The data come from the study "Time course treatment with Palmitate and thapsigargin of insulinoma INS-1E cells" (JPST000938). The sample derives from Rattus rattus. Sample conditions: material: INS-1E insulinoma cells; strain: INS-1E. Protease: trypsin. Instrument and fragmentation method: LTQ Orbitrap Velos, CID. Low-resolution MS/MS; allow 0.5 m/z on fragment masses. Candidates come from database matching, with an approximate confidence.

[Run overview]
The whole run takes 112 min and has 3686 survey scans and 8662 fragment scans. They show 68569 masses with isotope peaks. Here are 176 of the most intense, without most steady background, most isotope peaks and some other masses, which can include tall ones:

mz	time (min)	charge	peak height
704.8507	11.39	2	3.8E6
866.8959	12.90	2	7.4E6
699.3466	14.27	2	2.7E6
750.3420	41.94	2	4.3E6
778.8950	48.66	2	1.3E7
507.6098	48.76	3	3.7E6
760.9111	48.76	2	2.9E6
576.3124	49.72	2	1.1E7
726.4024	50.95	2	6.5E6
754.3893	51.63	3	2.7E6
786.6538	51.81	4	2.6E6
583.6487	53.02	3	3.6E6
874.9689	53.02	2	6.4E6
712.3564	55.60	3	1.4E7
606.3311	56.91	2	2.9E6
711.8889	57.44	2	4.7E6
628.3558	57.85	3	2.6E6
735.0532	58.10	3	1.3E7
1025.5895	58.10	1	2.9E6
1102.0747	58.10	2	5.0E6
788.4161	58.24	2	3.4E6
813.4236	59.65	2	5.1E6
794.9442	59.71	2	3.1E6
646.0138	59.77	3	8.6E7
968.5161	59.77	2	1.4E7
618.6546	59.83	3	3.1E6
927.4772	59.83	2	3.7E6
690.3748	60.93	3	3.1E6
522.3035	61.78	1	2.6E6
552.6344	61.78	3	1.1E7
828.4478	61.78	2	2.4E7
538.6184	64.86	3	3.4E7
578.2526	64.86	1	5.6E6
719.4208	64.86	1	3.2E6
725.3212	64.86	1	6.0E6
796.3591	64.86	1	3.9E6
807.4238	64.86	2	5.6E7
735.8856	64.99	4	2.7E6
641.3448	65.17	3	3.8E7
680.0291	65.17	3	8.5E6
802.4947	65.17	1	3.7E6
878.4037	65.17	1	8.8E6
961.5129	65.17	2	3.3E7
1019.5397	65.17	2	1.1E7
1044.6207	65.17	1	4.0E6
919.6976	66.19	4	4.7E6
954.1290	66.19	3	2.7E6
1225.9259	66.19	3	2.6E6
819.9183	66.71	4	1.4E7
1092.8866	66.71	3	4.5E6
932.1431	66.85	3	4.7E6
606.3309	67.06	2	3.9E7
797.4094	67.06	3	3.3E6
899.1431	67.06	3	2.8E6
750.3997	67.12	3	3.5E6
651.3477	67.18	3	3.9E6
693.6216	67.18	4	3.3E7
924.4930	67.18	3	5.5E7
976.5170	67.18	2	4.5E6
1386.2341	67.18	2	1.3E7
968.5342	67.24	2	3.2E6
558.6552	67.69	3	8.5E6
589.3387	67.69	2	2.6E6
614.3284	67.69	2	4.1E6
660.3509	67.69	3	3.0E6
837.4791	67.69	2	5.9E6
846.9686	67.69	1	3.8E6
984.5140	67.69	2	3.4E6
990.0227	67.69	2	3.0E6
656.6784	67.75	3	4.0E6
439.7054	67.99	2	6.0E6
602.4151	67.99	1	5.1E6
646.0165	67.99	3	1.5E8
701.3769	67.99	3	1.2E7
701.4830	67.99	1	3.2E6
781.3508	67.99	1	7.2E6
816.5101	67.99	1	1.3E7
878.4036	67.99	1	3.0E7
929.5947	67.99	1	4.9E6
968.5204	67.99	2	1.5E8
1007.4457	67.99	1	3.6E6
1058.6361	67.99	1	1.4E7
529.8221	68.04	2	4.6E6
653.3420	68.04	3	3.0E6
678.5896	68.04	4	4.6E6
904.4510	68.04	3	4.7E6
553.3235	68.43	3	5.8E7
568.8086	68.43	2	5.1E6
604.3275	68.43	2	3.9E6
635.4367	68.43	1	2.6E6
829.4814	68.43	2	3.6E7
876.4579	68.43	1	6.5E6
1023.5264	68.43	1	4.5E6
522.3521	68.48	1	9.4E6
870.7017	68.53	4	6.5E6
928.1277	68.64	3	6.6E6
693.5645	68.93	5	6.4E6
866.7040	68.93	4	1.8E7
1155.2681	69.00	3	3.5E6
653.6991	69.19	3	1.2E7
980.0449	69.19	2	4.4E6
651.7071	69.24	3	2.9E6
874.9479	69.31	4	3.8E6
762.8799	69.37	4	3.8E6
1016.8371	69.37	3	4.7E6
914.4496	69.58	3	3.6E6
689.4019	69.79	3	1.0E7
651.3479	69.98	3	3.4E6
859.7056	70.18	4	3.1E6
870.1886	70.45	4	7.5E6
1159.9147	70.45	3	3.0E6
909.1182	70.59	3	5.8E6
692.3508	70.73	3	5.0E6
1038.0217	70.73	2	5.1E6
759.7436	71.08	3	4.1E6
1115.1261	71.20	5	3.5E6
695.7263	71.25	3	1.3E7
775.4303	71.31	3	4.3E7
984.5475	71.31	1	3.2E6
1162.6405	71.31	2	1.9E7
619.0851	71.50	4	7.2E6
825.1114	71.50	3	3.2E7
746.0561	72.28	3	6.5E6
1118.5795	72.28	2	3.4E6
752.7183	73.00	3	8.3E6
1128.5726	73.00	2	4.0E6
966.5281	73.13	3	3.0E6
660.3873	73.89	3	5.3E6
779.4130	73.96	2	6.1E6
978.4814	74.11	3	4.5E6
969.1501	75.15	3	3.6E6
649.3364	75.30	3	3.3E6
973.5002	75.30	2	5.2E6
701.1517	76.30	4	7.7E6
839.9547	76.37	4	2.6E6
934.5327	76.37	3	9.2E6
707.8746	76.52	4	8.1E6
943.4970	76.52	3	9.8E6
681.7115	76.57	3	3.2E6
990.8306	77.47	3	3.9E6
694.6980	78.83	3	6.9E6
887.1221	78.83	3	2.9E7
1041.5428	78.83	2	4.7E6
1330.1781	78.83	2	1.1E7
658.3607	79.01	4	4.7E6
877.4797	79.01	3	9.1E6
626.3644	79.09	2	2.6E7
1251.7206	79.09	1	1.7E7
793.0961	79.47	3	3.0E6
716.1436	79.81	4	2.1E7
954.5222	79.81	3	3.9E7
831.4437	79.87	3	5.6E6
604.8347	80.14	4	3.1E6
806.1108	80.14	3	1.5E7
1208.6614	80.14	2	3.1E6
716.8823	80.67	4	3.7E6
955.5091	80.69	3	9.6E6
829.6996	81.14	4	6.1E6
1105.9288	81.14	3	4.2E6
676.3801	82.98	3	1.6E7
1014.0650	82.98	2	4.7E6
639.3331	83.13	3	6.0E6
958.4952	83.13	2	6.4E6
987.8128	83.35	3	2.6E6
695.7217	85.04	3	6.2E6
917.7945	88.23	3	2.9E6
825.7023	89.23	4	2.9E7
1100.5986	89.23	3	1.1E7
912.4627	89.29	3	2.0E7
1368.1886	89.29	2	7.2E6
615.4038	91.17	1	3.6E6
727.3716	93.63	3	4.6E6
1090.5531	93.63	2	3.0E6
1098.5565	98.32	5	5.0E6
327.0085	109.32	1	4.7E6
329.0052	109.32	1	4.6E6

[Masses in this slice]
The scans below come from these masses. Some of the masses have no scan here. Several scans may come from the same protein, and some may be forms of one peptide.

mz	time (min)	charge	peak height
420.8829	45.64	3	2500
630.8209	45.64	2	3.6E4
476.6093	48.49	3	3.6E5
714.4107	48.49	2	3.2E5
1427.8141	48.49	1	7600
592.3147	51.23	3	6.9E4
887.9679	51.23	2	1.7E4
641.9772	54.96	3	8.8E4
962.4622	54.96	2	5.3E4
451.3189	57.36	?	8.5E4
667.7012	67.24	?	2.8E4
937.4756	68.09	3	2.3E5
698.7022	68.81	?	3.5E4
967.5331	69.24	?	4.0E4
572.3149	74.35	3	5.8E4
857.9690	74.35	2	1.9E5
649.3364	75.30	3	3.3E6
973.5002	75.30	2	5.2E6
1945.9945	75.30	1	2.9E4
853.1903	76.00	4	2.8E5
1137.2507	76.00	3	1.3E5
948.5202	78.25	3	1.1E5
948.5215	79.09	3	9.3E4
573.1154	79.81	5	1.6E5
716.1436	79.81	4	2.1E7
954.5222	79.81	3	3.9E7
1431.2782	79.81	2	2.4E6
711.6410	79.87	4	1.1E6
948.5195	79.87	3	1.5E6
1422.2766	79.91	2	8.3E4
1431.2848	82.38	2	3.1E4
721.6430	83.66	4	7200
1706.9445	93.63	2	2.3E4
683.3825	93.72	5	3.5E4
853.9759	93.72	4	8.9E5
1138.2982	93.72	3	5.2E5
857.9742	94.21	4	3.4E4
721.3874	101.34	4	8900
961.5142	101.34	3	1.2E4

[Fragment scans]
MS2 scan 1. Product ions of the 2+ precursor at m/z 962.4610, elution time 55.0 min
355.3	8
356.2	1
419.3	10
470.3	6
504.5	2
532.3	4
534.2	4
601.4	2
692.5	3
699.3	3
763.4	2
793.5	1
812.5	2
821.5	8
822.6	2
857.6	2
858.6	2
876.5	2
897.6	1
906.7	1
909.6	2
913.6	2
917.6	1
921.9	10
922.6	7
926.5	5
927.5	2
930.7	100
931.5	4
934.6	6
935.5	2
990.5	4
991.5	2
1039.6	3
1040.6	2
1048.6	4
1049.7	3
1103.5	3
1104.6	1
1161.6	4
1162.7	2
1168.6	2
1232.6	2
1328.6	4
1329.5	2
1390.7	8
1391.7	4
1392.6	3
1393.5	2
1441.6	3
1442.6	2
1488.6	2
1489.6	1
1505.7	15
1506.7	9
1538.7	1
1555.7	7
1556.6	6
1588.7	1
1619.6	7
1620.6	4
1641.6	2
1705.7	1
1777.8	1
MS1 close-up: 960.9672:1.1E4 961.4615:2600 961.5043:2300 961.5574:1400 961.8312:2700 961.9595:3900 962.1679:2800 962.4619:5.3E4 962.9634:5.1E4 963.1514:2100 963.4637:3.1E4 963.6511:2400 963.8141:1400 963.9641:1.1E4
Match: (itraq8)-NLC(cam)EININDDM(ox)PR
How sure: 95%
Also possible: none in contention
Assigned peaks: y12 = 1505.7, b1 or y3 = 419.3, y12 iso1 = 1506.7, b9 = 1390.7, b4 = 821.5, b5 = 934.6, y8 = 990.5, b9 iso1 = 1391.7, b7 = 1161.6, y4 = 534.2, b6 = 1048.6, b2 = 532.3, y9 = 1103.5, b6 iso1 = 1049.7, b3 = 692.5, b5 iso1 = 935.5, y10 = 1232.6, a2 = 504.5, y6 = 763.4, y7 = 876.5, b7 iso1 = 1162.7, b4 iso1 = 822.6, y8 iso1 = 991.5, y9 iso1 = 1104.6

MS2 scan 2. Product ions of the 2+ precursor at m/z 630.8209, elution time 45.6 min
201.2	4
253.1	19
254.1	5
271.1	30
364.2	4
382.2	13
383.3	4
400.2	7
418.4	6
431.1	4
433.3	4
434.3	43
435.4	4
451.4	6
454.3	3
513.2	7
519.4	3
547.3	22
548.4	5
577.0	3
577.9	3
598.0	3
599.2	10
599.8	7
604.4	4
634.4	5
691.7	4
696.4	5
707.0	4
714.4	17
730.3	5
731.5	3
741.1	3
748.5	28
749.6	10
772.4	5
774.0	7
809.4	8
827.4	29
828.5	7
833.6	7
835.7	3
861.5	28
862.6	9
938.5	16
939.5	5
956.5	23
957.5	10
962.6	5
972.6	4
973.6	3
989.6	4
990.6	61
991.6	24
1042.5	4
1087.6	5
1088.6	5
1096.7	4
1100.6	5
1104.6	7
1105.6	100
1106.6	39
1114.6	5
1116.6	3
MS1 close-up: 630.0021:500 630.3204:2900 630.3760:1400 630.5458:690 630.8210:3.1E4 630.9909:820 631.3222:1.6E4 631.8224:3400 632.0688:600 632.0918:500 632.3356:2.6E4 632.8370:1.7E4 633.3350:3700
Match: (itraq8)-ELSNLEDH
How sure: 99%
Also possible: none in contention
Assigned peaks: b7 = 1105.6, b6 = 990.6, b1 = 434.3, b7 iso1 = 1106.6, y2 = 271.1, y7 = 827.4, b5 = 861.5, b4 = 748.5, b6 iso1 = 991.6, b2 = 547.3, y2-H2O = 253.1, y6 = 714.4, y3-H2O = 382.2, b4 iso1 = 749.6, b5 iso1 = 862.6, y7-H2O = 809.4, a5 = 833.6, y7 iso1 = 828.5, y3 = 400.2, y4 = 513.2, b7-NH3 = 1088.6, b7-H2O = 1087.6, y6-H2O = 696.4, a6 = 962.6, b3 = 634.4, b2 iso1 = 548.4, b4-H2O = 730.3, b1 iso1 = 435.4, y3-H2O iso1 = 383.3, b6-H2O = 972.6, a2 = 519.4

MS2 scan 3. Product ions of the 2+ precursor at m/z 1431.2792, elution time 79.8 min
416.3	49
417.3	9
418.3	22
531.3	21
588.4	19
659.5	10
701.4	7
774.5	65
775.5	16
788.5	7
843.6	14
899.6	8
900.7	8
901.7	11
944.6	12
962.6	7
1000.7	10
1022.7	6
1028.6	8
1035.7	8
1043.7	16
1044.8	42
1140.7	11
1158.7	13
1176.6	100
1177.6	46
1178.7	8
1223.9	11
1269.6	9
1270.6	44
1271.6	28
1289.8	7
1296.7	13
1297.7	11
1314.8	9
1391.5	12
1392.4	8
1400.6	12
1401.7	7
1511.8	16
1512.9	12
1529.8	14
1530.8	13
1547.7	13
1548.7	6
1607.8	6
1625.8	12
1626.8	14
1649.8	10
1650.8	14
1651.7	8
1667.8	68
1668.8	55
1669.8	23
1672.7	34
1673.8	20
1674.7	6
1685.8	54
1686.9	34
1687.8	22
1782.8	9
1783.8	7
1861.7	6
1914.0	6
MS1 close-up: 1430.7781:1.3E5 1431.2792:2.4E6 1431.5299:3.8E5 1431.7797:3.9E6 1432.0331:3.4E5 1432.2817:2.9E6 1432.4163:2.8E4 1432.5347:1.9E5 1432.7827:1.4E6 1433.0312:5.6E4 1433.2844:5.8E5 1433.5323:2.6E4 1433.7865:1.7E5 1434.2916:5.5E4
Match: (itraq8)-ILGADTSVDLEETGRVLSIGDGIAR
How sure: 99%
Also possible: none in contention
Assigned peaks: b9 = 1176.6, b5 = 774.5, y16 = 1685.8, y4 = 416.3, b9 iso1 = 1177.6, y20++ = 1044.8, y16 iso1 = 1686.9, b1 = 418.3, y5 or b2 = 531.3, b3 or y6 = 588.4, b8-H2O = 1043.7, b5 iso1 = 775.5, y16++ = 843.6, b12-H2O = 1529.8, b12-H2O iso1 = 1530.8, b9-H2O = 1158.7, y13-H2O = 1296.7, b12 = 1547.7, b7-H2O = 944.6, b11-H2O = 1400.6, y13-H2O iso1 = 1297.7, y9 = 901.7, b21++ = 1223.9, y10 = 1000.7, b4 = 659.5, y4 iso1 = 417.3, y13 = 1314.8, y20-H2O++ = 1035.7, b7 = 962.6, b10 = 1289.8, y8 = 788.5, y7 = 701.4, b12 iso1 = 1548.7

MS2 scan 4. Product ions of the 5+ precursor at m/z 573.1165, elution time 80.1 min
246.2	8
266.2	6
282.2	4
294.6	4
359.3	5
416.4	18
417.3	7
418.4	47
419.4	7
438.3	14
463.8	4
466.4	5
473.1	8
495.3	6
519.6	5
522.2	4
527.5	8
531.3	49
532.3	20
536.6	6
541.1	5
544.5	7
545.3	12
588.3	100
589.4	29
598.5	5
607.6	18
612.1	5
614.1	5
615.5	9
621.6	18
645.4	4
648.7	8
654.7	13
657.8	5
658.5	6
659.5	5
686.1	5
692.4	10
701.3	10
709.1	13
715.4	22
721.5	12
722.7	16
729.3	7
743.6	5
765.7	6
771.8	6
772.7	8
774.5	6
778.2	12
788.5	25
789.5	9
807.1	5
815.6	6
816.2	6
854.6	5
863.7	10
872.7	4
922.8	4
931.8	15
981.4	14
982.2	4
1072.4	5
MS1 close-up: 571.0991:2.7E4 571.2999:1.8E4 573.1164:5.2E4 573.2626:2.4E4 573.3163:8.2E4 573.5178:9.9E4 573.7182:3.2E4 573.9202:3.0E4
The same neutral mass as scan 3, in a different charge state and at about the same time. The peaks in common include scan 3's b1, y4, y7 and y8.
Match: (itraq8)-ILGADTSVDLEETGRVLSIGDGIAR
How sure: 99%
Also possible: none in contention
Assigned peaks: y6 = 588.3, y5 or b2 = 531.3, b1 = 418.4, y6 iso1 = 589.4, y8 = 788.5, y12++ = 607.6, y4 = 416.4, y14++ = 722.7, b15++ = 931.8, b16++ = 981.4, b6++ = 438.3, y15-H2O++ or y23+++ = 778.2, y7 = 701.3, y8 iso1 = 789.5, y2 = 246.2, b1 iso1 = 419.4, y4 iso1 = 417.3, y3 = 359.3

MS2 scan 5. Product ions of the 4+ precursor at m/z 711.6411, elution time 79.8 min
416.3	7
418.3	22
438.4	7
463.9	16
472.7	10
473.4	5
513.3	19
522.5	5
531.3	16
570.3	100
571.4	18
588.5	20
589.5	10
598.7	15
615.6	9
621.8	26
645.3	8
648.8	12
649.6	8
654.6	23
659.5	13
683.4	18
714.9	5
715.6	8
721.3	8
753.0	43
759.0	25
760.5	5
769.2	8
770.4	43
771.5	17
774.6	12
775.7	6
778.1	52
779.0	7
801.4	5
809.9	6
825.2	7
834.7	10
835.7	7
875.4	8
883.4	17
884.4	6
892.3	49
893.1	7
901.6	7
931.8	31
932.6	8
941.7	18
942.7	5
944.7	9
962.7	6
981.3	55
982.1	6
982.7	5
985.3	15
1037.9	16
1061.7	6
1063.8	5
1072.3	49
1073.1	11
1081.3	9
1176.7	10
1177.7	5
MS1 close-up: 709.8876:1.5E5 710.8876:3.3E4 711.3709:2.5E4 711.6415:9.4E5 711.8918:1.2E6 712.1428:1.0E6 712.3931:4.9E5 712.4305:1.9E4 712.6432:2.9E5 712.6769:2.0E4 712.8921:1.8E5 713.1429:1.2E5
Relative to scan 3, this peptide measures about 18.01 Da lighter. The peaks in common include that scan's b1, b4, b7, b9 and y4. Shifted by that mass, divided by the ion's charge: scan 3's y7 to 683.4, y8 to 770.4, y9 to 883.4, y10 to 982.7, y16++ to 834.7.
Match: (itraq8)-ILGADTSVDLEETGRVLSIGD(-h2o)GIAR
How sure: 85%
Also possible: other (prob. 15%)
Assigned peaks: y6 = 570.3, b16++ = 981.3, y15++ = 778.1, y17++ = 892.3, b18-H2O++ = 1072.3, y8 = 770.4, y22+++ = 753.0, b15++ = 931.8, b1 = 418.3, b3 = 588.5, y5 = 513.3, y7 = 683.4, y18++ = 941.7, y6 iso1 = 571.4, y8 iso1 = 771.5, y9 = 883.4, b17++ = 1037.9, b2 = 531.3, y12++ = 598.7, y19++ = 985.3, b4 = 659.5, b5 or b12++ = 774.6, y13++ = 648.8, y16++ = 834.7, b3 iso1 = 589.5, b9 = 1176.7, b18++ = 1081.3, y4 = 416.3, y9 iso1 = 884.4, b7 = 962.7, b8 = 1061.7, y10 = 982.7

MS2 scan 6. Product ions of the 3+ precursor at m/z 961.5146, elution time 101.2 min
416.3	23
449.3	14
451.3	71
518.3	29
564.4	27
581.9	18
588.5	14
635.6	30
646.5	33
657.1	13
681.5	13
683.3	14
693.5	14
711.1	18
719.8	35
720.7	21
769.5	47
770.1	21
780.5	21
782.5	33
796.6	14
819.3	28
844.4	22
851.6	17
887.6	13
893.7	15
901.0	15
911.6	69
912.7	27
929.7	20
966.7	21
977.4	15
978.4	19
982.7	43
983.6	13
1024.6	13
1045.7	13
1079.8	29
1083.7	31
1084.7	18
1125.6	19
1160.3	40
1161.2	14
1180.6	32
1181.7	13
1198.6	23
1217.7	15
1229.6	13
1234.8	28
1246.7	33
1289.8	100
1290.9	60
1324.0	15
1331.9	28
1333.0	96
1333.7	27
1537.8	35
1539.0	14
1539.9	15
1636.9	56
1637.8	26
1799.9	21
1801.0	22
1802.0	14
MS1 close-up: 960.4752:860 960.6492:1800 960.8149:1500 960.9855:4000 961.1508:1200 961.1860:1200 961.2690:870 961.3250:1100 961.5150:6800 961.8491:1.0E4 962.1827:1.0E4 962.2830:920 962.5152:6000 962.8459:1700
Match: (itraq8)-NVYVADLTEEVVYTAEM(ox)ALK(itraq8)
How sure: 99%
Also possible: none in contention
Assigned peaks: y1 = 451.3, y5 = 911.6, b12 = 1636.9, b11++ = 769.5, y6 = 982.7, b18++ = 1160.3, b11 = 1537.8, b10++ = 719.8, y8 = 1246.7, y4 = 782.5, b8 = 1180.6, y7 = 1083.7, y3 = 635.6, b7 = 1079.8, b2 = 518.3, b12++ = 819.3, y5 iso1 = 912.7, y2 = 564.4, b12 iso1 = 1637.8, b13 iso1 = 1801.0, b13 = 1799.9, b4 = 780.5, b6 = 966.7, y7 iso1 = 1084.7, b10-H2O++ = 711.1, b5 = 851.6, b13++ = 901.0, y13-H2O++ or y5-H2O = 893.7, b11 iso1 = 1539.0, b3 = 681.5, b8 iso1 = 1181.7, y6 iso1 = 983.6, y8-NH3 = 1229.6

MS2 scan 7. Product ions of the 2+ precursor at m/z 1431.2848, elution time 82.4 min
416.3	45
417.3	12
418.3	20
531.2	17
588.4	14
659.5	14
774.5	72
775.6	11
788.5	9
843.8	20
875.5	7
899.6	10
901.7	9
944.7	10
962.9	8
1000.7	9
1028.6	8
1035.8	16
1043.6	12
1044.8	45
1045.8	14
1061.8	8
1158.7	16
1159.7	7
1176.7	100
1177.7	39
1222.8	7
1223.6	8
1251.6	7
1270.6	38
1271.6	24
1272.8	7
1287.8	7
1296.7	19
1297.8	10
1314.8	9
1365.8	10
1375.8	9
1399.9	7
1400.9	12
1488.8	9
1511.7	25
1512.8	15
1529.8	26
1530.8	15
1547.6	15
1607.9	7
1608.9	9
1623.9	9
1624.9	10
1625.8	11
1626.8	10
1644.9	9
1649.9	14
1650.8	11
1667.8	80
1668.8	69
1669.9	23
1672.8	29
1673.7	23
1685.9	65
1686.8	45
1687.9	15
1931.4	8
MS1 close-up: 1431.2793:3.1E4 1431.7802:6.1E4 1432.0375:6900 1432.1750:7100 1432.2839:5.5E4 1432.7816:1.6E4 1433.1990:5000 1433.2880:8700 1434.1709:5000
Same neutral mass as scan 4, in a different charge state, but 2 min later. Recurring here: scan 4's b1, y4 and y8.
Match: (itraq8)-ILGADTSVDLEETGRVLSIGDGIAR
How sure: 90%
Also possible: none in contention
Assigned peaks: b9 = 1176.7, b5 = 774.5, y16 = 1685.9, y16 iso1 = 1686.8, y20++ = 1044.8, y4 = 416.3, b9 iso1 = 1177.7, b12-H2O = 1529.8, y16++ = 843.8, b1 = 418.3, y13-H2O = 1296.7, y5 = 531.2, y20-H2O++ = 1035.8, b9-H2O = 1158.7, b12-H2O iso1 = 1530.8, y6 or b3 = 588.4, b4 = 659.5, b8-H2O = 1043.6, y4 iso1 = 417.3, b11-H2O = 1400.9, b5 iso1 = 775.6, y13-H2O iso1 = 1297.8, b7-H2O = 944.7, y13 = 1314.8, y8 = 788.5, y9 = 901.7, y10 = 1000.7, b21++ = 1223.6, b17-H2O++ = 1028.6, b8 = 1061.8, b6 = 875.5, y24++ = 1222.8

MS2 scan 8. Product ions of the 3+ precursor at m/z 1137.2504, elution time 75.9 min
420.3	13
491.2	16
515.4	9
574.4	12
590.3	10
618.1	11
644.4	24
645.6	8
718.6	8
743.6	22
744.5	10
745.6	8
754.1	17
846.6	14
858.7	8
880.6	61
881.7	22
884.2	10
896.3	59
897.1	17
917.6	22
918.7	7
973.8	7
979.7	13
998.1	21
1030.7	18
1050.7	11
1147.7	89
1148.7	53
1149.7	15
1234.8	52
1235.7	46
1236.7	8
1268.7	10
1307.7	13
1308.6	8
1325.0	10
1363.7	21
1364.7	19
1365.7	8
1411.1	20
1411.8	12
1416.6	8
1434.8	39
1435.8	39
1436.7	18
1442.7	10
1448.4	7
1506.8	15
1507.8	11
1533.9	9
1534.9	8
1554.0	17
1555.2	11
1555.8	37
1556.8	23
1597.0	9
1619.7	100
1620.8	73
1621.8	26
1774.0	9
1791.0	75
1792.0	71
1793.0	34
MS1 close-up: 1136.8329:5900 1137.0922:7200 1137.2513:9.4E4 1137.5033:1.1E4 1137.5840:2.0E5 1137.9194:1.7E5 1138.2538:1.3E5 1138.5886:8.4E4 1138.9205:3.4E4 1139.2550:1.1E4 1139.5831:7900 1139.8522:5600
Match: (ac)-M(ox)DDAVGDLK(itraq8)QALPC(cam)VAESPAVHVEVLQR
How sure: 99%
Also possible: none in contention
Assigned peaks: y10 = 1147.7, y16 = 1791.0, y16 iso1 = 1792.0, y7 = 880.6, y16++ = 896.3, y10 iso1 = 1148.7, y11 = 1234.8, y11 iso1 = 1235.7, y13 = 1434.8, y5 = 644.4, y7 iso1 = 881.7, y6 = 743.6, y12 = 1363.7, y23++ = 1411.1, y12 iso1 = 1364.7, b11++ = 754.1, b4 = 491.2, b11 = 1506.8, b9 = 1307.7, b3 = 420.3, y8 or b15-H2O++ = 979.7, y10++ = 574.4, b11 iso1 = 1507.8, y9 = 1050.7, y11++ = 618.1, y6 iso1 = 744.5, y21++ = 1325.0, b5 = 590.3, y4 = 515.4, y14 = 1533.9, y16-NH3 = 1774.0, y5 iso1 = 645.6, y14 iso1 = 1534.9, b10++ = 718.6, b9 iso1 = 1308.6, y24+++ = 973.8, b24++ = 1448.4

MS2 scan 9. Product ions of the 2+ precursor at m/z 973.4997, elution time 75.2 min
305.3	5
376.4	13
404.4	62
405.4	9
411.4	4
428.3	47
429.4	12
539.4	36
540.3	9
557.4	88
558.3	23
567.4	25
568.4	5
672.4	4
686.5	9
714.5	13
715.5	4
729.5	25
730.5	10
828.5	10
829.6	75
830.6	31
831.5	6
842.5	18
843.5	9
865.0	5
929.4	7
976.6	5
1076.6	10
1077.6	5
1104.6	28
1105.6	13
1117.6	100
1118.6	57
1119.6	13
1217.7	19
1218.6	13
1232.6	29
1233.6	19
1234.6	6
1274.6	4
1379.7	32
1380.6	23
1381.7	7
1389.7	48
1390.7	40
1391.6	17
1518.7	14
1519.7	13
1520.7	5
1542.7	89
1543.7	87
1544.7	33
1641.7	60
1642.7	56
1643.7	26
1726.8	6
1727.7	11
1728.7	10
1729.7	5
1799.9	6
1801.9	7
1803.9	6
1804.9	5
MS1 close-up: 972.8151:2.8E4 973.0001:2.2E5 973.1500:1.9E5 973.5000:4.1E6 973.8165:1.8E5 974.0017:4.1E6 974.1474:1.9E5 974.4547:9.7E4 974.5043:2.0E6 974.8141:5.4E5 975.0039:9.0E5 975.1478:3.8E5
Match: (itraq8)-VYFDFQIGDEPVGR
How sure: 99%
Also possible: none in contention
Assigned peaks: y10 = 1117.6, y13 = 1542.7, y5 = 557.4, y13 iso1 = 1543.7, b4 = 829.6, b1 = 404.4, y10 iso1 = 1118.6, b9 = 1389.7, y4 = 428.3, b9 iso1 = 1390.7, a2 = 539.4, y12 = 1379.7, b4 iso1 = 830.6, y11 = 1232.6, b6 = 1104.6, b2 = 567.4, y7 = 729.5, y12 iso1 = 1380.6, y5 iso1 = 558.3, y11 iso1 = 1233.6, b7 = 1217.7, y8 = 842.5, b10 = 1518.7, b7 iso1 = 1218.6, b3 = 714.5, b6 iso1 = 1105.6, a1 = 376.4, b10 iso1 = 1519.7, y4 iso1 = 429.4, a6 = 1076.6, y7 iso1 = 730.5, a3 = 686.5, y8 iso1 = 843.5, b1 iso1 = 405.4, b2 iso1 = 568.4, b5 = 976.6, y6 = 672.4, b3 iso1 = 715.5, b8 = 1274.6, y4-NH3 = 411.4

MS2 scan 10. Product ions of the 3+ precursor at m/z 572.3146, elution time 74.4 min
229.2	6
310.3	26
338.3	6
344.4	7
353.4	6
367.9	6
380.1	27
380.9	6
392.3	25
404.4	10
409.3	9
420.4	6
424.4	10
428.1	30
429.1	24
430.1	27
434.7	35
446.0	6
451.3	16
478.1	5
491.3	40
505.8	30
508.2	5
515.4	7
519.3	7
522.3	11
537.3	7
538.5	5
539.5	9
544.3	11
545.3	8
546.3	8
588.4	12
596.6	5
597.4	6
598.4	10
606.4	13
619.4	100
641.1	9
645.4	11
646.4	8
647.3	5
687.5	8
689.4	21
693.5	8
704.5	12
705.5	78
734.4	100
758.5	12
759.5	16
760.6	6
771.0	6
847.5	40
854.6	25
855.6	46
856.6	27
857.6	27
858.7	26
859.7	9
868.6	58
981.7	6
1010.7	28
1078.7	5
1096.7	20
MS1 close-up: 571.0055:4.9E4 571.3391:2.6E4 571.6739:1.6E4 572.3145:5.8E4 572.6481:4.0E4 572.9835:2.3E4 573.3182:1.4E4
Match: (itraq8)-VDSVYLDPLAYR
How sure: 99%
Also possible: none in contention
Assigned peaks: y6 = 734.4, y5 = 619.4, b4 = 705.5, b5 = 868.6, b6++ or a2 = 491.3, y7 = 847.5, y8++ = 505.8, y8 = 1010.7, y5++ = 310.3, y3-NH3 = 392.3, b10++ = 689.4, b7 = 1096.7, b3 = 606.4, b3-H2O or b8-H2O++ = 588.4, y4 = 522.3, y7++ = 424.4, b1 = 404.4, y3 = 409.3, b4-H2O = 687.5, b2 = 519.3, b8++ = 597.4, b11++ = 771.0, y6++ = 367.9, y2 = 338.3, b6 = 981.7, b7-H2O = 1078.7

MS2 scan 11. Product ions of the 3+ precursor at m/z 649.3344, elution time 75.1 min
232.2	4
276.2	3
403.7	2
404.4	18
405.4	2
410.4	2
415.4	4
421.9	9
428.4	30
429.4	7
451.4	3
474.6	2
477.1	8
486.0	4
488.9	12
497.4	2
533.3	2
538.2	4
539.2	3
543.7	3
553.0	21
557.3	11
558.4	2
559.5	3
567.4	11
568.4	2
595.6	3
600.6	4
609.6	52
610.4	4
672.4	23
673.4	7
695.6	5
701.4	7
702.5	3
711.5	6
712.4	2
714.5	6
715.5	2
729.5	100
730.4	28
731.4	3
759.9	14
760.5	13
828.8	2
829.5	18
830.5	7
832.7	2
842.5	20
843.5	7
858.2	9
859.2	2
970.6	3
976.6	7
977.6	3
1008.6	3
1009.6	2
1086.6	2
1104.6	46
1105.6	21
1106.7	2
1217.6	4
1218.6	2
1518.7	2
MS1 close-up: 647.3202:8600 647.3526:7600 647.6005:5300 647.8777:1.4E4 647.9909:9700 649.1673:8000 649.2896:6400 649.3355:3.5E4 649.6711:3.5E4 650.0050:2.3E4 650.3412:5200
Same neutral mass as scan 9, in a different charge state and at about the same time. Recurring here: that scan's b5, b6, b7, y4, y5, y6, y7 and y8.
Match: (itraq8)-VYFDFQIGDEPVGR
How sure: 99%
Also possible: none in contention
Assigned peaks: y7 = 729.5, b7++ = 609.6, b6 = 1104.6, y4 = 428.4, y7 iso1 = 730.4, y6 = 672.4, b6 iso1 = 1105.6, b6++ = 553.0, y8 = 842.5, b4 = 829.5, b1 = 404.4, b10++ = 759.9, b5++ = 488.9, b2 = 567.4, y5 = 557.3, b12++ = 858.2, y8++ = 421.9, b4 iso1 = 830.5, y8 iso1 = 843.5, y6 iso1 = 673.4, y4 iso1 = 429.4, b5 = 976.6, b3 = 714.5, y7-H2O = 711.5, b9++ = 695.6, b7-H2O++ = 600.6, b7 = 1217.6, y2 = 232.2, y9++ = 486.0, y10++ = 559.5, y9 = 970.6, b5 iso1 = 977.6, b7 iso1 = 1218.6, b6-H2O = 1086.6, y5 iso1 = 558.4, b2 iso1 = 568.4, b1 iso1 = 405.4, b3 iso1 = 715.5

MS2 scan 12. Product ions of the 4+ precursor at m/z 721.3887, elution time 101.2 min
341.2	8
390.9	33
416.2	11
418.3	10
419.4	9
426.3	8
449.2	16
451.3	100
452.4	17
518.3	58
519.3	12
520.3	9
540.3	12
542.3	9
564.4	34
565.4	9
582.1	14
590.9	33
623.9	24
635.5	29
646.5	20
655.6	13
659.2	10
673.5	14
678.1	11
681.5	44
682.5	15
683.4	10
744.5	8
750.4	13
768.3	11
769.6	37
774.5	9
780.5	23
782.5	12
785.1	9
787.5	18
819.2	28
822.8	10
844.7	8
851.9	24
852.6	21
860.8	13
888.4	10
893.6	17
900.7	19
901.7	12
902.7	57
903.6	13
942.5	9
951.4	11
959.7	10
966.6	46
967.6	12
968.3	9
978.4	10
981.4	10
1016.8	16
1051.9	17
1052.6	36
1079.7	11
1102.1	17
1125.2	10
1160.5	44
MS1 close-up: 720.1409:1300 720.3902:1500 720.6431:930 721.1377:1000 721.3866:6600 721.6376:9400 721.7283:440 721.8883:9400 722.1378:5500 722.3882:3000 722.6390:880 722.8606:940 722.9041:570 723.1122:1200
Same neutral mass as scan 6, in a different charge state and at about the same time. Recurring here: scan 6's b11++, b12++, b13++, b18++, y1, y2, y3 and y4.
Match: (itraq8)-NVYVADLTEEVVYTAEM(ox)ALK(itraq8)
How sure: 99%
Also possible: none in contention
Assigned peaks: y1 = 451.3, b2 = 518.3, y13++ = 902.7, b6 = 966.6, b18++ = 1160.5, b3 = 681.5, b11++ = 769.6, y2 = 564.4, b4++ = 390.9, b8++ = 590.9, y3 = 635.5, b12++ = 819.2, y12++ = 851.9, y8++ = 623.9, b4 = 780.5, b13++ = 900.7, y11++ = 787.5, y1 iso1 = 452.4, y5-H2O or y13-H2O++ = 893.6, y17++ = 1102.1, y15++ = 1016.8, b3 iso1 = 682.5, y9++ = 673.5, b6 iso1 = 967.6, b2 iso1 = 519.3, y4 = 782.5, b7 = 1079.7, y7++ = 542.3, y2 iso1 = 565.4

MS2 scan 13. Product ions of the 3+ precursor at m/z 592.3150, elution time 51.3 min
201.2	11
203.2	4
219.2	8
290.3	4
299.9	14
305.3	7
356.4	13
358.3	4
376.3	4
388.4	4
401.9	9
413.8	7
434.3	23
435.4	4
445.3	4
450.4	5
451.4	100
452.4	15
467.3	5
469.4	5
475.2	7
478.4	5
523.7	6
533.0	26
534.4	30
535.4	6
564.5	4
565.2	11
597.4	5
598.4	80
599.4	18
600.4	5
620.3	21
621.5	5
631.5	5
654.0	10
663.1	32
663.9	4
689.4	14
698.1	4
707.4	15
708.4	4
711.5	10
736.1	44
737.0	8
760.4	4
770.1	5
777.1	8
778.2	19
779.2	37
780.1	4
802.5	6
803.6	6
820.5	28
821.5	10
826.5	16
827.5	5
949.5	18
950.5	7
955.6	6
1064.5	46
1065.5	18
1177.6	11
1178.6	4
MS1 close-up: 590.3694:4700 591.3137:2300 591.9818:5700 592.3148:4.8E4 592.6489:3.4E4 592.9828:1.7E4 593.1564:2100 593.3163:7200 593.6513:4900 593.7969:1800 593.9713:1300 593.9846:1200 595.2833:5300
Match: (itraq8)-EGESLEDLM(ox)K(itraq8)
How sure: 99%
Also possible: none in contention
Assigned peaks: y1 = 451.4, y2 = 598.4, b7 = 1064.5, b9++ = 663.1, y6++ = 534.4, b5 = 820.5, b7++ = 533.0, b1 = 434.3, b3 = 620.3, b6 = 949.5, b7 iso1 = 1065.5, y2 iso1 = 599.4, y4 = 826.5, b4 = 707.4, y1 iso1 = 452.4, b4-H2O = 689.4, y2++ = 299.9, y3++ = 356.4, b8 = 1177.6, y3 = 711.5, b9-H2O++ = 654.0, b5 iso1 = 821.5, b5-H2O++ = 401.9, b6 iso1 = 950.5, y4++ = 413.8, b5-H2O = 802.5, y5 = 955.6, y5++ = 478.4, b3 iso1 = 621.5, y4 iso1 = 827.5, b8 iso1 = 1178.6, b4 iso1 = 708.4, b1 iso1 = 435.4

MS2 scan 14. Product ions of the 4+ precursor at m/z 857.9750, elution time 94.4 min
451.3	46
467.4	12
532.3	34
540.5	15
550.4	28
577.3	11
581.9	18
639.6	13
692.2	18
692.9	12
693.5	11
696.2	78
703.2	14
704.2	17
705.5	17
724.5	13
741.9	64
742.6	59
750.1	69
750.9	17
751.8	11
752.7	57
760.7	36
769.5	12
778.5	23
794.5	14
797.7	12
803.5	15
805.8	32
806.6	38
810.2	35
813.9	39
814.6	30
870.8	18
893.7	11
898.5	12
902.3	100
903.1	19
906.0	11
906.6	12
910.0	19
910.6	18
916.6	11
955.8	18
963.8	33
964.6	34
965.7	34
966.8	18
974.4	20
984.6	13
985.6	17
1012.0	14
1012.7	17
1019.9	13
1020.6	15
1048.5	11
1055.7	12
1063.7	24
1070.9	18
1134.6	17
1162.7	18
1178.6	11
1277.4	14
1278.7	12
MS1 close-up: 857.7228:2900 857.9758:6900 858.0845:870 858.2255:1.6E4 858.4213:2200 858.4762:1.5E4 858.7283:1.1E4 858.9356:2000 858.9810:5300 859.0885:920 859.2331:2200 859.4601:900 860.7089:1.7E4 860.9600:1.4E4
Match: (itraq8)-TISSSLAVVDLIDAIQP(ox)GC(cam)INYDLVK(itraq8)
How sure: 60%
Also possible: other (prob. 40%)
Assigned peaks: b15++ = 902.3, y10++ = 750.1, y1 = 451.3, y11++ = 813.9, b13++ = 810.2, b7 = 964.6, y14++ = 963.8, y2 = 550.4, b8 = 1063.7, y4 = 778.5, b9 = 1162.7, y6 = 1055.7, y13++ = 906.0, y9++ or b4 = 693.5

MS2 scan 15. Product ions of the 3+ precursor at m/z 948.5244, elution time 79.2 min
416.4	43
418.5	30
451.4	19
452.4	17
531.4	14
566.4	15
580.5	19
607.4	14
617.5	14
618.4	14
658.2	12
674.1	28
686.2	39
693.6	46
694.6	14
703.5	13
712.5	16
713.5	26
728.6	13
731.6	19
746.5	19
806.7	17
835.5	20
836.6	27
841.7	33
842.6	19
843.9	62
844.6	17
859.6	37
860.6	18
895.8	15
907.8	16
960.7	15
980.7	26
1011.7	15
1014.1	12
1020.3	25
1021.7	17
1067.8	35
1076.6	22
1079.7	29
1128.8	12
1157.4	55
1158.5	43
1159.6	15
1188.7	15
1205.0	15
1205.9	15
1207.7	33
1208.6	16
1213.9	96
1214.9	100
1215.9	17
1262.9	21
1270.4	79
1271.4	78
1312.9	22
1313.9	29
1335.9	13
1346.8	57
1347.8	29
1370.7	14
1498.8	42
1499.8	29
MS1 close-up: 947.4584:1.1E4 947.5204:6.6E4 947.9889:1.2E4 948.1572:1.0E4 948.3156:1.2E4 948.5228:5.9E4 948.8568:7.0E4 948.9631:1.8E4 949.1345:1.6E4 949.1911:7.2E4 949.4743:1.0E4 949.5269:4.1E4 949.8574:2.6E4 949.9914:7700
Match: unidentified

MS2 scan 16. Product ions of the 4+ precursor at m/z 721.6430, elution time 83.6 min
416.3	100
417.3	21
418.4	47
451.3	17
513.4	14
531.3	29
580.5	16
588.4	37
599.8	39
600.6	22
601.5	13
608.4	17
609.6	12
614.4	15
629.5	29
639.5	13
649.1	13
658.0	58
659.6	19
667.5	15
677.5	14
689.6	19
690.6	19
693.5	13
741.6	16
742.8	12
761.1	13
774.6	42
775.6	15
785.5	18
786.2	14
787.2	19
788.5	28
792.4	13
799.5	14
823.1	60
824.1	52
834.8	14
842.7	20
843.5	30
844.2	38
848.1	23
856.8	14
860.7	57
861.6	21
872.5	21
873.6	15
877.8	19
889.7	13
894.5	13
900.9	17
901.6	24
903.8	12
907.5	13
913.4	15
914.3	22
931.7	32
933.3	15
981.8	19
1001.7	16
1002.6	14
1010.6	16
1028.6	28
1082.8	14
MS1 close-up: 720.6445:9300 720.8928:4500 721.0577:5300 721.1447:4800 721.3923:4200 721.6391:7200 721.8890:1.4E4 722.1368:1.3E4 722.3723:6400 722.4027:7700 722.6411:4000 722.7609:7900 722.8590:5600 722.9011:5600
Match: (itraq8)-ILGADTSVDLEETGRVLSIGDGIAR + a sodium ion in place of a proton (+21.982 Da) (site open)
How sure: 40%
Also possible: other (prob. 60%)
Assigned peaks: y4 = 416.3, y24+++ = 823.1, y13++ = 658.0, b1 = 418.4, y6 or b3 = 588.4, y16++ = 843.5, y5 = 531.3, y8 = 788.5, y9 = 901.6, y4 iso1 = 417.3, b4 = 659.6, y15++ = 787.2, b12++ or y23+++ = 785.5, y5-H2O or b2-H2O = 513.4

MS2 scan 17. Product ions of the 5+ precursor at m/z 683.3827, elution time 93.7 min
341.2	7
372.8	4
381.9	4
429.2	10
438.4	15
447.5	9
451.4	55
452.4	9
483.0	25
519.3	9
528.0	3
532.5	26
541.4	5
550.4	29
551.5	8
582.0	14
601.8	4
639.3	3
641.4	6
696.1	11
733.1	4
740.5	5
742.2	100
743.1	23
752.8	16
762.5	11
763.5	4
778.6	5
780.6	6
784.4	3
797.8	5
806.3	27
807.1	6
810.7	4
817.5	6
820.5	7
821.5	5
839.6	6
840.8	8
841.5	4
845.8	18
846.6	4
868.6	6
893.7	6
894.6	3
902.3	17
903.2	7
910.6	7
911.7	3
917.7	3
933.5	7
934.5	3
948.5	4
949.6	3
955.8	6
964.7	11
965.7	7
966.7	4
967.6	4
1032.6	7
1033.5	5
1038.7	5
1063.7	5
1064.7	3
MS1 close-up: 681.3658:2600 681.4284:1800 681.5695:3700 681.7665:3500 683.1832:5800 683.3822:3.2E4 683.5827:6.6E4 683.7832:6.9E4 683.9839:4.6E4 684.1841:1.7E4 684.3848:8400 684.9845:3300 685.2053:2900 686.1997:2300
Match: (itraq8)-TISSSLAVVDLIDAIQPGC(cam)INYDLVK(itraq8)
How sure: 90%
Also possible: none in contention
Assigned peaks: y10++ = 742.2, y1 = 451.4, y2 = 550.4, y11++ = 806.3, y2-H2O or b8++ = 532.5, b7++ = 483.0, b14++ = 845.8, b15++ = 902.3, b9++ = 582.0, b7 = 964.7, b11++ = 696.1, b5-H2O = 762.5, b2 = 519.3, y1 iso1 = 452.4, b6++ = 447.5, y2 iso1 = 551.5, b7 iso1 = 965.7, b5 = 780.6, y4 = 778.6, b8 = 1063.7, b5-H2O iso1 = 763.5, b8 iso1 = 1064.7

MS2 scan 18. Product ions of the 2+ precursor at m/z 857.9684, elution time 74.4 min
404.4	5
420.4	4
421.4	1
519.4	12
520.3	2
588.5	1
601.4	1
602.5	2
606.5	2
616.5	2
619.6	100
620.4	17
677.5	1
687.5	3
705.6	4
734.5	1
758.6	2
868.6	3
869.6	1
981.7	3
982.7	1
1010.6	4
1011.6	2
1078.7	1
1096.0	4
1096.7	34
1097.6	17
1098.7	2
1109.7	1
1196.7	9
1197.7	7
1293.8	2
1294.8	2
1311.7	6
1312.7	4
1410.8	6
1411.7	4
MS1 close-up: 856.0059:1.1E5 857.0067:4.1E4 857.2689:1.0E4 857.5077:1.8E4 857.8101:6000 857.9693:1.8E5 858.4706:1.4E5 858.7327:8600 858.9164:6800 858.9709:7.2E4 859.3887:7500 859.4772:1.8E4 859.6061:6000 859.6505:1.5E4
The same neutral mass as scan 10, at another charge and at about the same time. Shared peaks include that scan's b2, b3, b4, b5, b6, b7, y5 and y8.
Match: (itraq8)-VDSVYLDPLAYR
How sure: 99%
Also possible: none in contention
Assigned peaks: y5 = 619.6, b7 = 1096.7, b7 iso1 = 1097.6, y5 iso1 = 620.4, b2 = 519.4, y10 = 1196.7, y10 iso1 = 1197.7, y11 = 1311.7, b1 = 404.4, y8 = 1010.6, y11 iso1 = 1312.7, b4 = 705.6, b5 = 868.6, b4-H2O = 687.5, b6 = 981.7, y5-NH3 = 602.5, b3 = 606.5, y11-H2O = 1293.8, y8 iso1 = 1011.6, b2 iso1 = 520.3, b3-H2O = 588.5, b7-H2O = 1078.7, b5 iso1 = 869.6, b6 iso1 = 982.7

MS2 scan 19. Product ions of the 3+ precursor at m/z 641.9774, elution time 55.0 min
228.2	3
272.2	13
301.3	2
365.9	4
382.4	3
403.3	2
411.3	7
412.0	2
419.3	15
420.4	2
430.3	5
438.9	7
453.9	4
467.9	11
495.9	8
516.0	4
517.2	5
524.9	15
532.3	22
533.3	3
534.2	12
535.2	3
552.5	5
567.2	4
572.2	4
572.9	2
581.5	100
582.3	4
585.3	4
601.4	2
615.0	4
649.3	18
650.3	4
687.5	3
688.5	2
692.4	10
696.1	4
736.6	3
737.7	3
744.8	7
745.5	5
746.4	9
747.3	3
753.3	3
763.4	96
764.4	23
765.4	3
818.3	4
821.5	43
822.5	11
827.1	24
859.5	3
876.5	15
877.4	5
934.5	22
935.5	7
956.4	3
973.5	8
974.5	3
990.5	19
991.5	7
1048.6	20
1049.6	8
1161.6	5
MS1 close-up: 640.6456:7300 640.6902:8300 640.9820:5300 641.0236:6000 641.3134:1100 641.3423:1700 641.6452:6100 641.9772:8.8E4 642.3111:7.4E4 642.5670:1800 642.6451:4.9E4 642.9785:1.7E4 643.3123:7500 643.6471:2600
Same neutral mass as scan 1, at another charge and at about the same time. Recurring here: scan 1's b4, b5, b6, b7, y4, y6, y7 and y8.
Match: (itraq8)-NLC(cam)EININDDM(ox)PR
How sure: 99%
Also possible: none in contention
Assigned peaks: b7++ = 581.5, y6 = 763.4, b4 = 821.5, b11++ = 827.1, y6 iso1 = 764.4, b2 = 532.3, b5 = 934.5, b6 = 1048.6, y8 = 990.5, y5 = 649.3, y7 = 876.5, b1 or y3 = 419.3, b6++ = 524.9, y2 = 272.2, y4 = 534.2, b4 iso1 = 822.5, b5++ = 467.9, b3 = 692.4, y6-NH3 = 746.4, b6 iso1 = 1049.6, y8++ = 495.9, y8-NH3 = 973.5, y7++ = 438.9, y8 iso1 = 991.5, b5 iso1 = 935.5, y9++ = 552.5, y7 iso1 = 877.4, b7 = 1161.6, y4-NH3 = 517.2, y5 iso1 = 650.3, b9++ = 696.1, b2 iso1 = 533.3, y7-NH3 = 859.5, y8-NH3 iso1 = 974.5, y4 iso1 = 535.2, y6-NH3 iso1 = 747.3, y6++ = 382.4

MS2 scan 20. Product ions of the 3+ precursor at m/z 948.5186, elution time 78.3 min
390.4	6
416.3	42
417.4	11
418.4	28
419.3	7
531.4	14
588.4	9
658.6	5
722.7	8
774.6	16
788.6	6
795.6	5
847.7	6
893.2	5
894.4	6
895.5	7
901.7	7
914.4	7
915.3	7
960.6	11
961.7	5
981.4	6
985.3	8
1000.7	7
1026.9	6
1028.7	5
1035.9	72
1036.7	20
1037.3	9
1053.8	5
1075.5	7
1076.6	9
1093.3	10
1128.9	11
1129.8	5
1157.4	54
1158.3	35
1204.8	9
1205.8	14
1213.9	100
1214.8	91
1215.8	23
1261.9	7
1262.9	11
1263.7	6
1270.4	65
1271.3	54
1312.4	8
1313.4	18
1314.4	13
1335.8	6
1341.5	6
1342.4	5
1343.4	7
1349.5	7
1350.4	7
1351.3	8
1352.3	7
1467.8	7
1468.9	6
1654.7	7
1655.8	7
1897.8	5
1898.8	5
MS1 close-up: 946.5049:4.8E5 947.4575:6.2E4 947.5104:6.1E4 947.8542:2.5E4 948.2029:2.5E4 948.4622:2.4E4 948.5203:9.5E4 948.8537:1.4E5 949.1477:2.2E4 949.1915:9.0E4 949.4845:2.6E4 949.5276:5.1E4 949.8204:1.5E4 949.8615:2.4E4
Match: (itraq8)-ILGADTSVD(-h2o)LEETGRVLSIGDGIAR
How sure: 35%
Also possible: (itraq8)-ILGADTS(-h2o)VDLEETGRVLSIGDGIAR (prob. 30%); (itraq8)-ILGADT(-h2o)SVDLEETGRVLSIGDGIAR (prob. 15%); other (prob. 20%)
Assigned peaks (first sequence): y24++ or y12 = 1213.9, y20++ = 1035.9, y23++ or b20++ = 1157.4, y4 = 416.3, b1 = 418.4, b5 = 774.6, y5 or b2 = 531.4, b21-H2O++ = 1205.8, y4 iso1 = 417.4, y22++ or b19++ = 1128.9, y21++ = 1093.3, y6 or b3 = 588.4, y24-H2O++ = 1204.8, y14++ = 722.7, y19++ = 985.3, y9 = 901.7, b1 iso1 = 419.3, y10 = 1000.7, y8 = 788.6, a1 = 390.4, a6 = 847.7, b17++ = 1028.7

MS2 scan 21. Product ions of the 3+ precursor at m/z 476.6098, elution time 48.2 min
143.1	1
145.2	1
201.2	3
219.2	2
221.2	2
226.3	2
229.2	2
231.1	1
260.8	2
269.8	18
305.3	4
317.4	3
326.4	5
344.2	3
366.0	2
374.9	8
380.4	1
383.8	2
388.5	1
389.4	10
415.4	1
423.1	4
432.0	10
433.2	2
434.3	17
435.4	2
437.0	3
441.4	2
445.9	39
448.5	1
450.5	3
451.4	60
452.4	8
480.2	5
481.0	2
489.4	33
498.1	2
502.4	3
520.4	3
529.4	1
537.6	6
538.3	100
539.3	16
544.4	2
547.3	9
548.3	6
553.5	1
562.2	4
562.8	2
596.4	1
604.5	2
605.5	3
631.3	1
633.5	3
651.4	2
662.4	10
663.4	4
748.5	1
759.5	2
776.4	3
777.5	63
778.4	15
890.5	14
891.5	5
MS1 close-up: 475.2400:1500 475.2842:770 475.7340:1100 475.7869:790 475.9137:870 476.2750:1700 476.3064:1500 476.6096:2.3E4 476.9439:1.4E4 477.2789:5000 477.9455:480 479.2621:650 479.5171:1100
Match: (itraq8)-ELDDLSK(itraq8)
How sure: 99%
Also possible: none in contention
Assigned peaks: y2 = 538.3, b4 = 777.5, y1 = 451.4, b5++ = 445.9, b6++ = 489.4, y2++ = 269.8, b1 = 434.3, y2 iso1 = 539.3, b4 iso1 = 778.4, b5 = 890.5, b3 = 662.4, b4++ = 389.4, b2 = 547.3, y1 iso1 = 452.4, b5 iso1 = 891.5, y3++ = 326.4, b3 iso1 = 663.4, y2-H2O = 520.4, y3-H2O = 633.5, b1 iso1 = 435.4, b4-H2O = 759.5, y3 = 651.4, y4++ = 383.8

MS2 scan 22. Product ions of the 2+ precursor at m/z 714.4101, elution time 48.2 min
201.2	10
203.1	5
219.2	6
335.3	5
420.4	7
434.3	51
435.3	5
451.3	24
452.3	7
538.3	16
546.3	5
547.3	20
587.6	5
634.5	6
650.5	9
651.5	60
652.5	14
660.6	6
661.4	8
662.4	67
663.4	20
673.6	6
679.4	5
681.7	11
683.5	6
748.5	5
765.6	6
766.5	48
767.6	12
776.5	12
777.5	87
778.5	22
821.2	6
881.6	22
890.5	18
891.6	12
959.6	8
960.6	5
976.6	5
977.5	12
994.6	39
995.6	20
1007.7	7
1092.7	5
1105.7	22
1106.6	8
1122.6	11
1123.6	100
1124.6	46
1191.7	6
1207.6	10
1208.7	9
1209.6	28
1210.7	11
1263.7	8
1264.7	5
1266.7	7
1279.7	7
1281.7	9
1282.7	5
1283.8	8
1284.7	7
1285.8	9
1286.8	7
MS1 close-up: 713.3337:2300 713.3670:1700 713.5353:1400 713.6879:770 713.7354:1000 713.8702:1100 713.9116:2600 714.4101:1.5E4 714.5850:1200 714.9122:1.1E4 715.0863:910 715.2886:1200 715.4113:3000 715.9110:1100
Same neutral mass as scan 21, in a different charge state and at about the same time. The peaks in common include that scan's b1, b2, b3, b4, b5, y1, y2 and y3.
Match: (itraq8)-ELDDLSK(itraq8)
How sure: 99%
Also possible: none in contention
Assigned peaks: b4 = 777.5, b3 = 662.4, y3 = 651.5, b1 = 434.3, y4 = 766.5, y6 = 994.6, y1 = 451.3, b4 iso1 = 778.5, y5 = 881.6, y6 iso1 = 995.6, b2 = 547.3, b3 iso1 = 663.4, b5 = 890.5, y2 = 538.3, y3 iso1 = 652.5, y4 iso1 = 767.6, b6 = 977.5, b5 iso1 = 891.6, b6-H2O = 959.6, y1 iso1 = 452.3, b1 iso1 = 435.3, b6-H2O iso1 = 960.6, y4-H2O = 748.5, y6-H2O = 976.6

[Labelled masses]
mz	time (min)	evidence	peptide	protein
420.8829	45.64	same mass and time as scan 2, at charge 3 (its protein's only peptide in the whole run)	(itraq8)-ELSNLEDH	Afg2b (rests on one peptide)
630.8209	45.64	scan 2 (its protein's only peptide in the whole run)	(itraq8)-ELSNLEDH	Afg2b (rests on one peptide)
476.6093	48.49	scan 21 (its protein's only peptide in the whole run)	(itraq8)-ELDDLSK(itraq8)	Ube2l6 (rests on one peptide)
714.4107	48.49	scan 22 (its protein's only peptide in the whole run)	(itraq8)-ELDDLSK(itraq8)	Ube2l6 (rests on one peptide)
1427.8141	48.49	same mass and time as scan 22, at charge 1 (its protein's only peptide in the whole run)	(itraq8)-ELDDLSK(itraq8)	Ube2l6 (rests on one peptide)
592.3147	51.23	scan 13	(itraq8)-EGESLEDLM(ox)K(itraq8)	a variant or close relative of Pls3
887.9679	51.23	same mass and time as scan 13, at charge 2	(itraq8)-EGESLEDLM(ox)K(itraq8)	a variant or close relative of Pls3
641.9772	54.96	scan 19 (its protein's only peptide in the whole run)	(itraq8)-NLC(cam)EININDDM(ox)PR	Wdr91 (rests on one peptide)
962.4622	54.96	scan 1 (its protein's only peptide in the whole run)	(itraq8)-NLC(cam)EININDDM(ox)PR	Wdr91 (rests on one peptide)
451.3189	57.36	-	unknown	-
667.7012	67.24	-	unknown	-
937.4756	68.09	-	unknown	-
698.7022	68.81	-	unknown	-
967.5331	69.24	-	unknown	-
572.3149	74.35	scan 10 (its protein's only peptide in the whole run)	(itraq8)-VDSVYLDPLAYR	Gsdme (rests on one peptide)
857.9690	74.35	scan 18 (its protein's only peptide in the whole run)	(itraq8)-VDSVYLDPLAYR	Gsdme (rests on one peptide)
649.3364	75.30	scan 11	(itraq8)-VYFDFQIGDEPVGR	Ppib
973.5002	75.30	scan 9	(itraq8)-VYFDFQIGDEPVGR	Ppib
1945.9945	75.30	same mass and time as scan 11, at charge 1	(itraq8)-VYFDFQIGDEPVGR	Ppib
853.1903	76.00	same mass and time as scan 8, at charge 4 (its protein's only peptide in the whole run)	(ac)-M(ox)DDAVGDLK(itraq8)QALPC(cam)VAESPAVHVEVLQR	Trip13 (rests on one peptide)
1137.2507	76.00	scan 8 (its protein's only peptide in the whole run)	(ac)-M(ox)DDAVGDLK(itraq8)QALPC(cam)VAESPAVHVEVLQR	Trip13 (rests on one peptide)
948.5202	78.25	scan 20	(itraq8)-ILGADTSVD(-h2o)LEETGRVLSIGDGIAR (site uncertain)	Atp5f1a
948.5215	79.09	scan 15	unknown	-
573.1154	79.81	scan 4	(itraq8)-ILGADTSVDLEETGRVLSIGDGIAR	Atp5f1a
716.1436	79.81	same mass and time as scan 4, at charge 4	(itraq8)-ILGADTSVDLEETGRVLSIGDGIAR	Atp5f1a
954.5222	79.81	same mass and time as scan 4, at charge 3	(itraq8)-ILGADTSVDLEETGRVLSIGDGIAR	Atp5f1a
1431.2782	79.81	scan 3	(itraq8)-ILGADTSVDLEETGRVLSIGDGIAR	Atp5f1a
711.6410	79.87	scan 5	(itraq8)-ILGADTSVDLEETGRVLSIGD(-h2o)GIAR	Atp5f1a
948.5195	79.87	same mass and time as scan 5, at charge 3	(itraq8)-ILGADTSVDLEETGRVLSIGD(-h2o)GIAR	Atp5f1a
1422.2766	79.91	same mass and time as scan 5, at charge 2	(itraq8)-ILGADTSVDLEETGRVLSIGD(-h2o)GIAR	Atp5f1a
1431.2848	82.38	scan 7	(itraq8)-ILGADTSVDLEETGRVLSIGDGIAR	Atp5f1a
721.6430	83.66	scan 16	(itraq8)-ILGADTSVDLEETGRVLSIGDGIAR, carrying a sodium ion in place of a proton (+21.982 Da) at an undetermined site (only a guess)	Atp5f1a, if the peptide is right
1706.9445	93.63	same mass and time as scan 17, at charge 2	(itraq8)-TISSSLAVVDLIDAIQPGC(cam)INYDLVK(itraq8)	Pls3
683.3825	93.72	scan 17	(itraq8)-TISSSLAVVDLIDAIQPGC(cam)INYDLVK(itraq8)	Pls3
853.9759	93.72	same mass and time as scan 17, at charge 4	(itraq8)-TISSSLAVVDLIDAIQPGC(cam)INYDLVK(itraq8)	Pls3
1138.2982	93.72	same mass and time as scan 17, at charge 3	(itraq8)-TISSSLAVVDLIDAIQPGC(cam)INYDLVK(itraq8)	Pls3
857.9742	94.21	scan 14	(itraq8)-TISSSLAVVDLIDAIQP(ox)GC(cam)INYDLVK(itraq8) (uncertain)	Pls3, if the peptide is right
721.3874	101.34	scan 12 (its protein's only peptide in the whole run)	(itraq8)-NVYVADLTEEVVYTAEM(ox)ALK(itraq8)	Cenpe (rests on one peptide)
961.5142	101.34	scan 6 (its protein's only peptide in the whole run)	(itraq8)-NVYVADLTEEVVYTAEM(ox)ALK(itraq8)	Cenpe (rests on one peptide)

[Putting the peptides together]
- Scans 13 and 17: 2 peptides of Plastin-3 (Pls3, Q63598, Rattus norvegicus) or of its close relatives. Scan 14 may belong here too.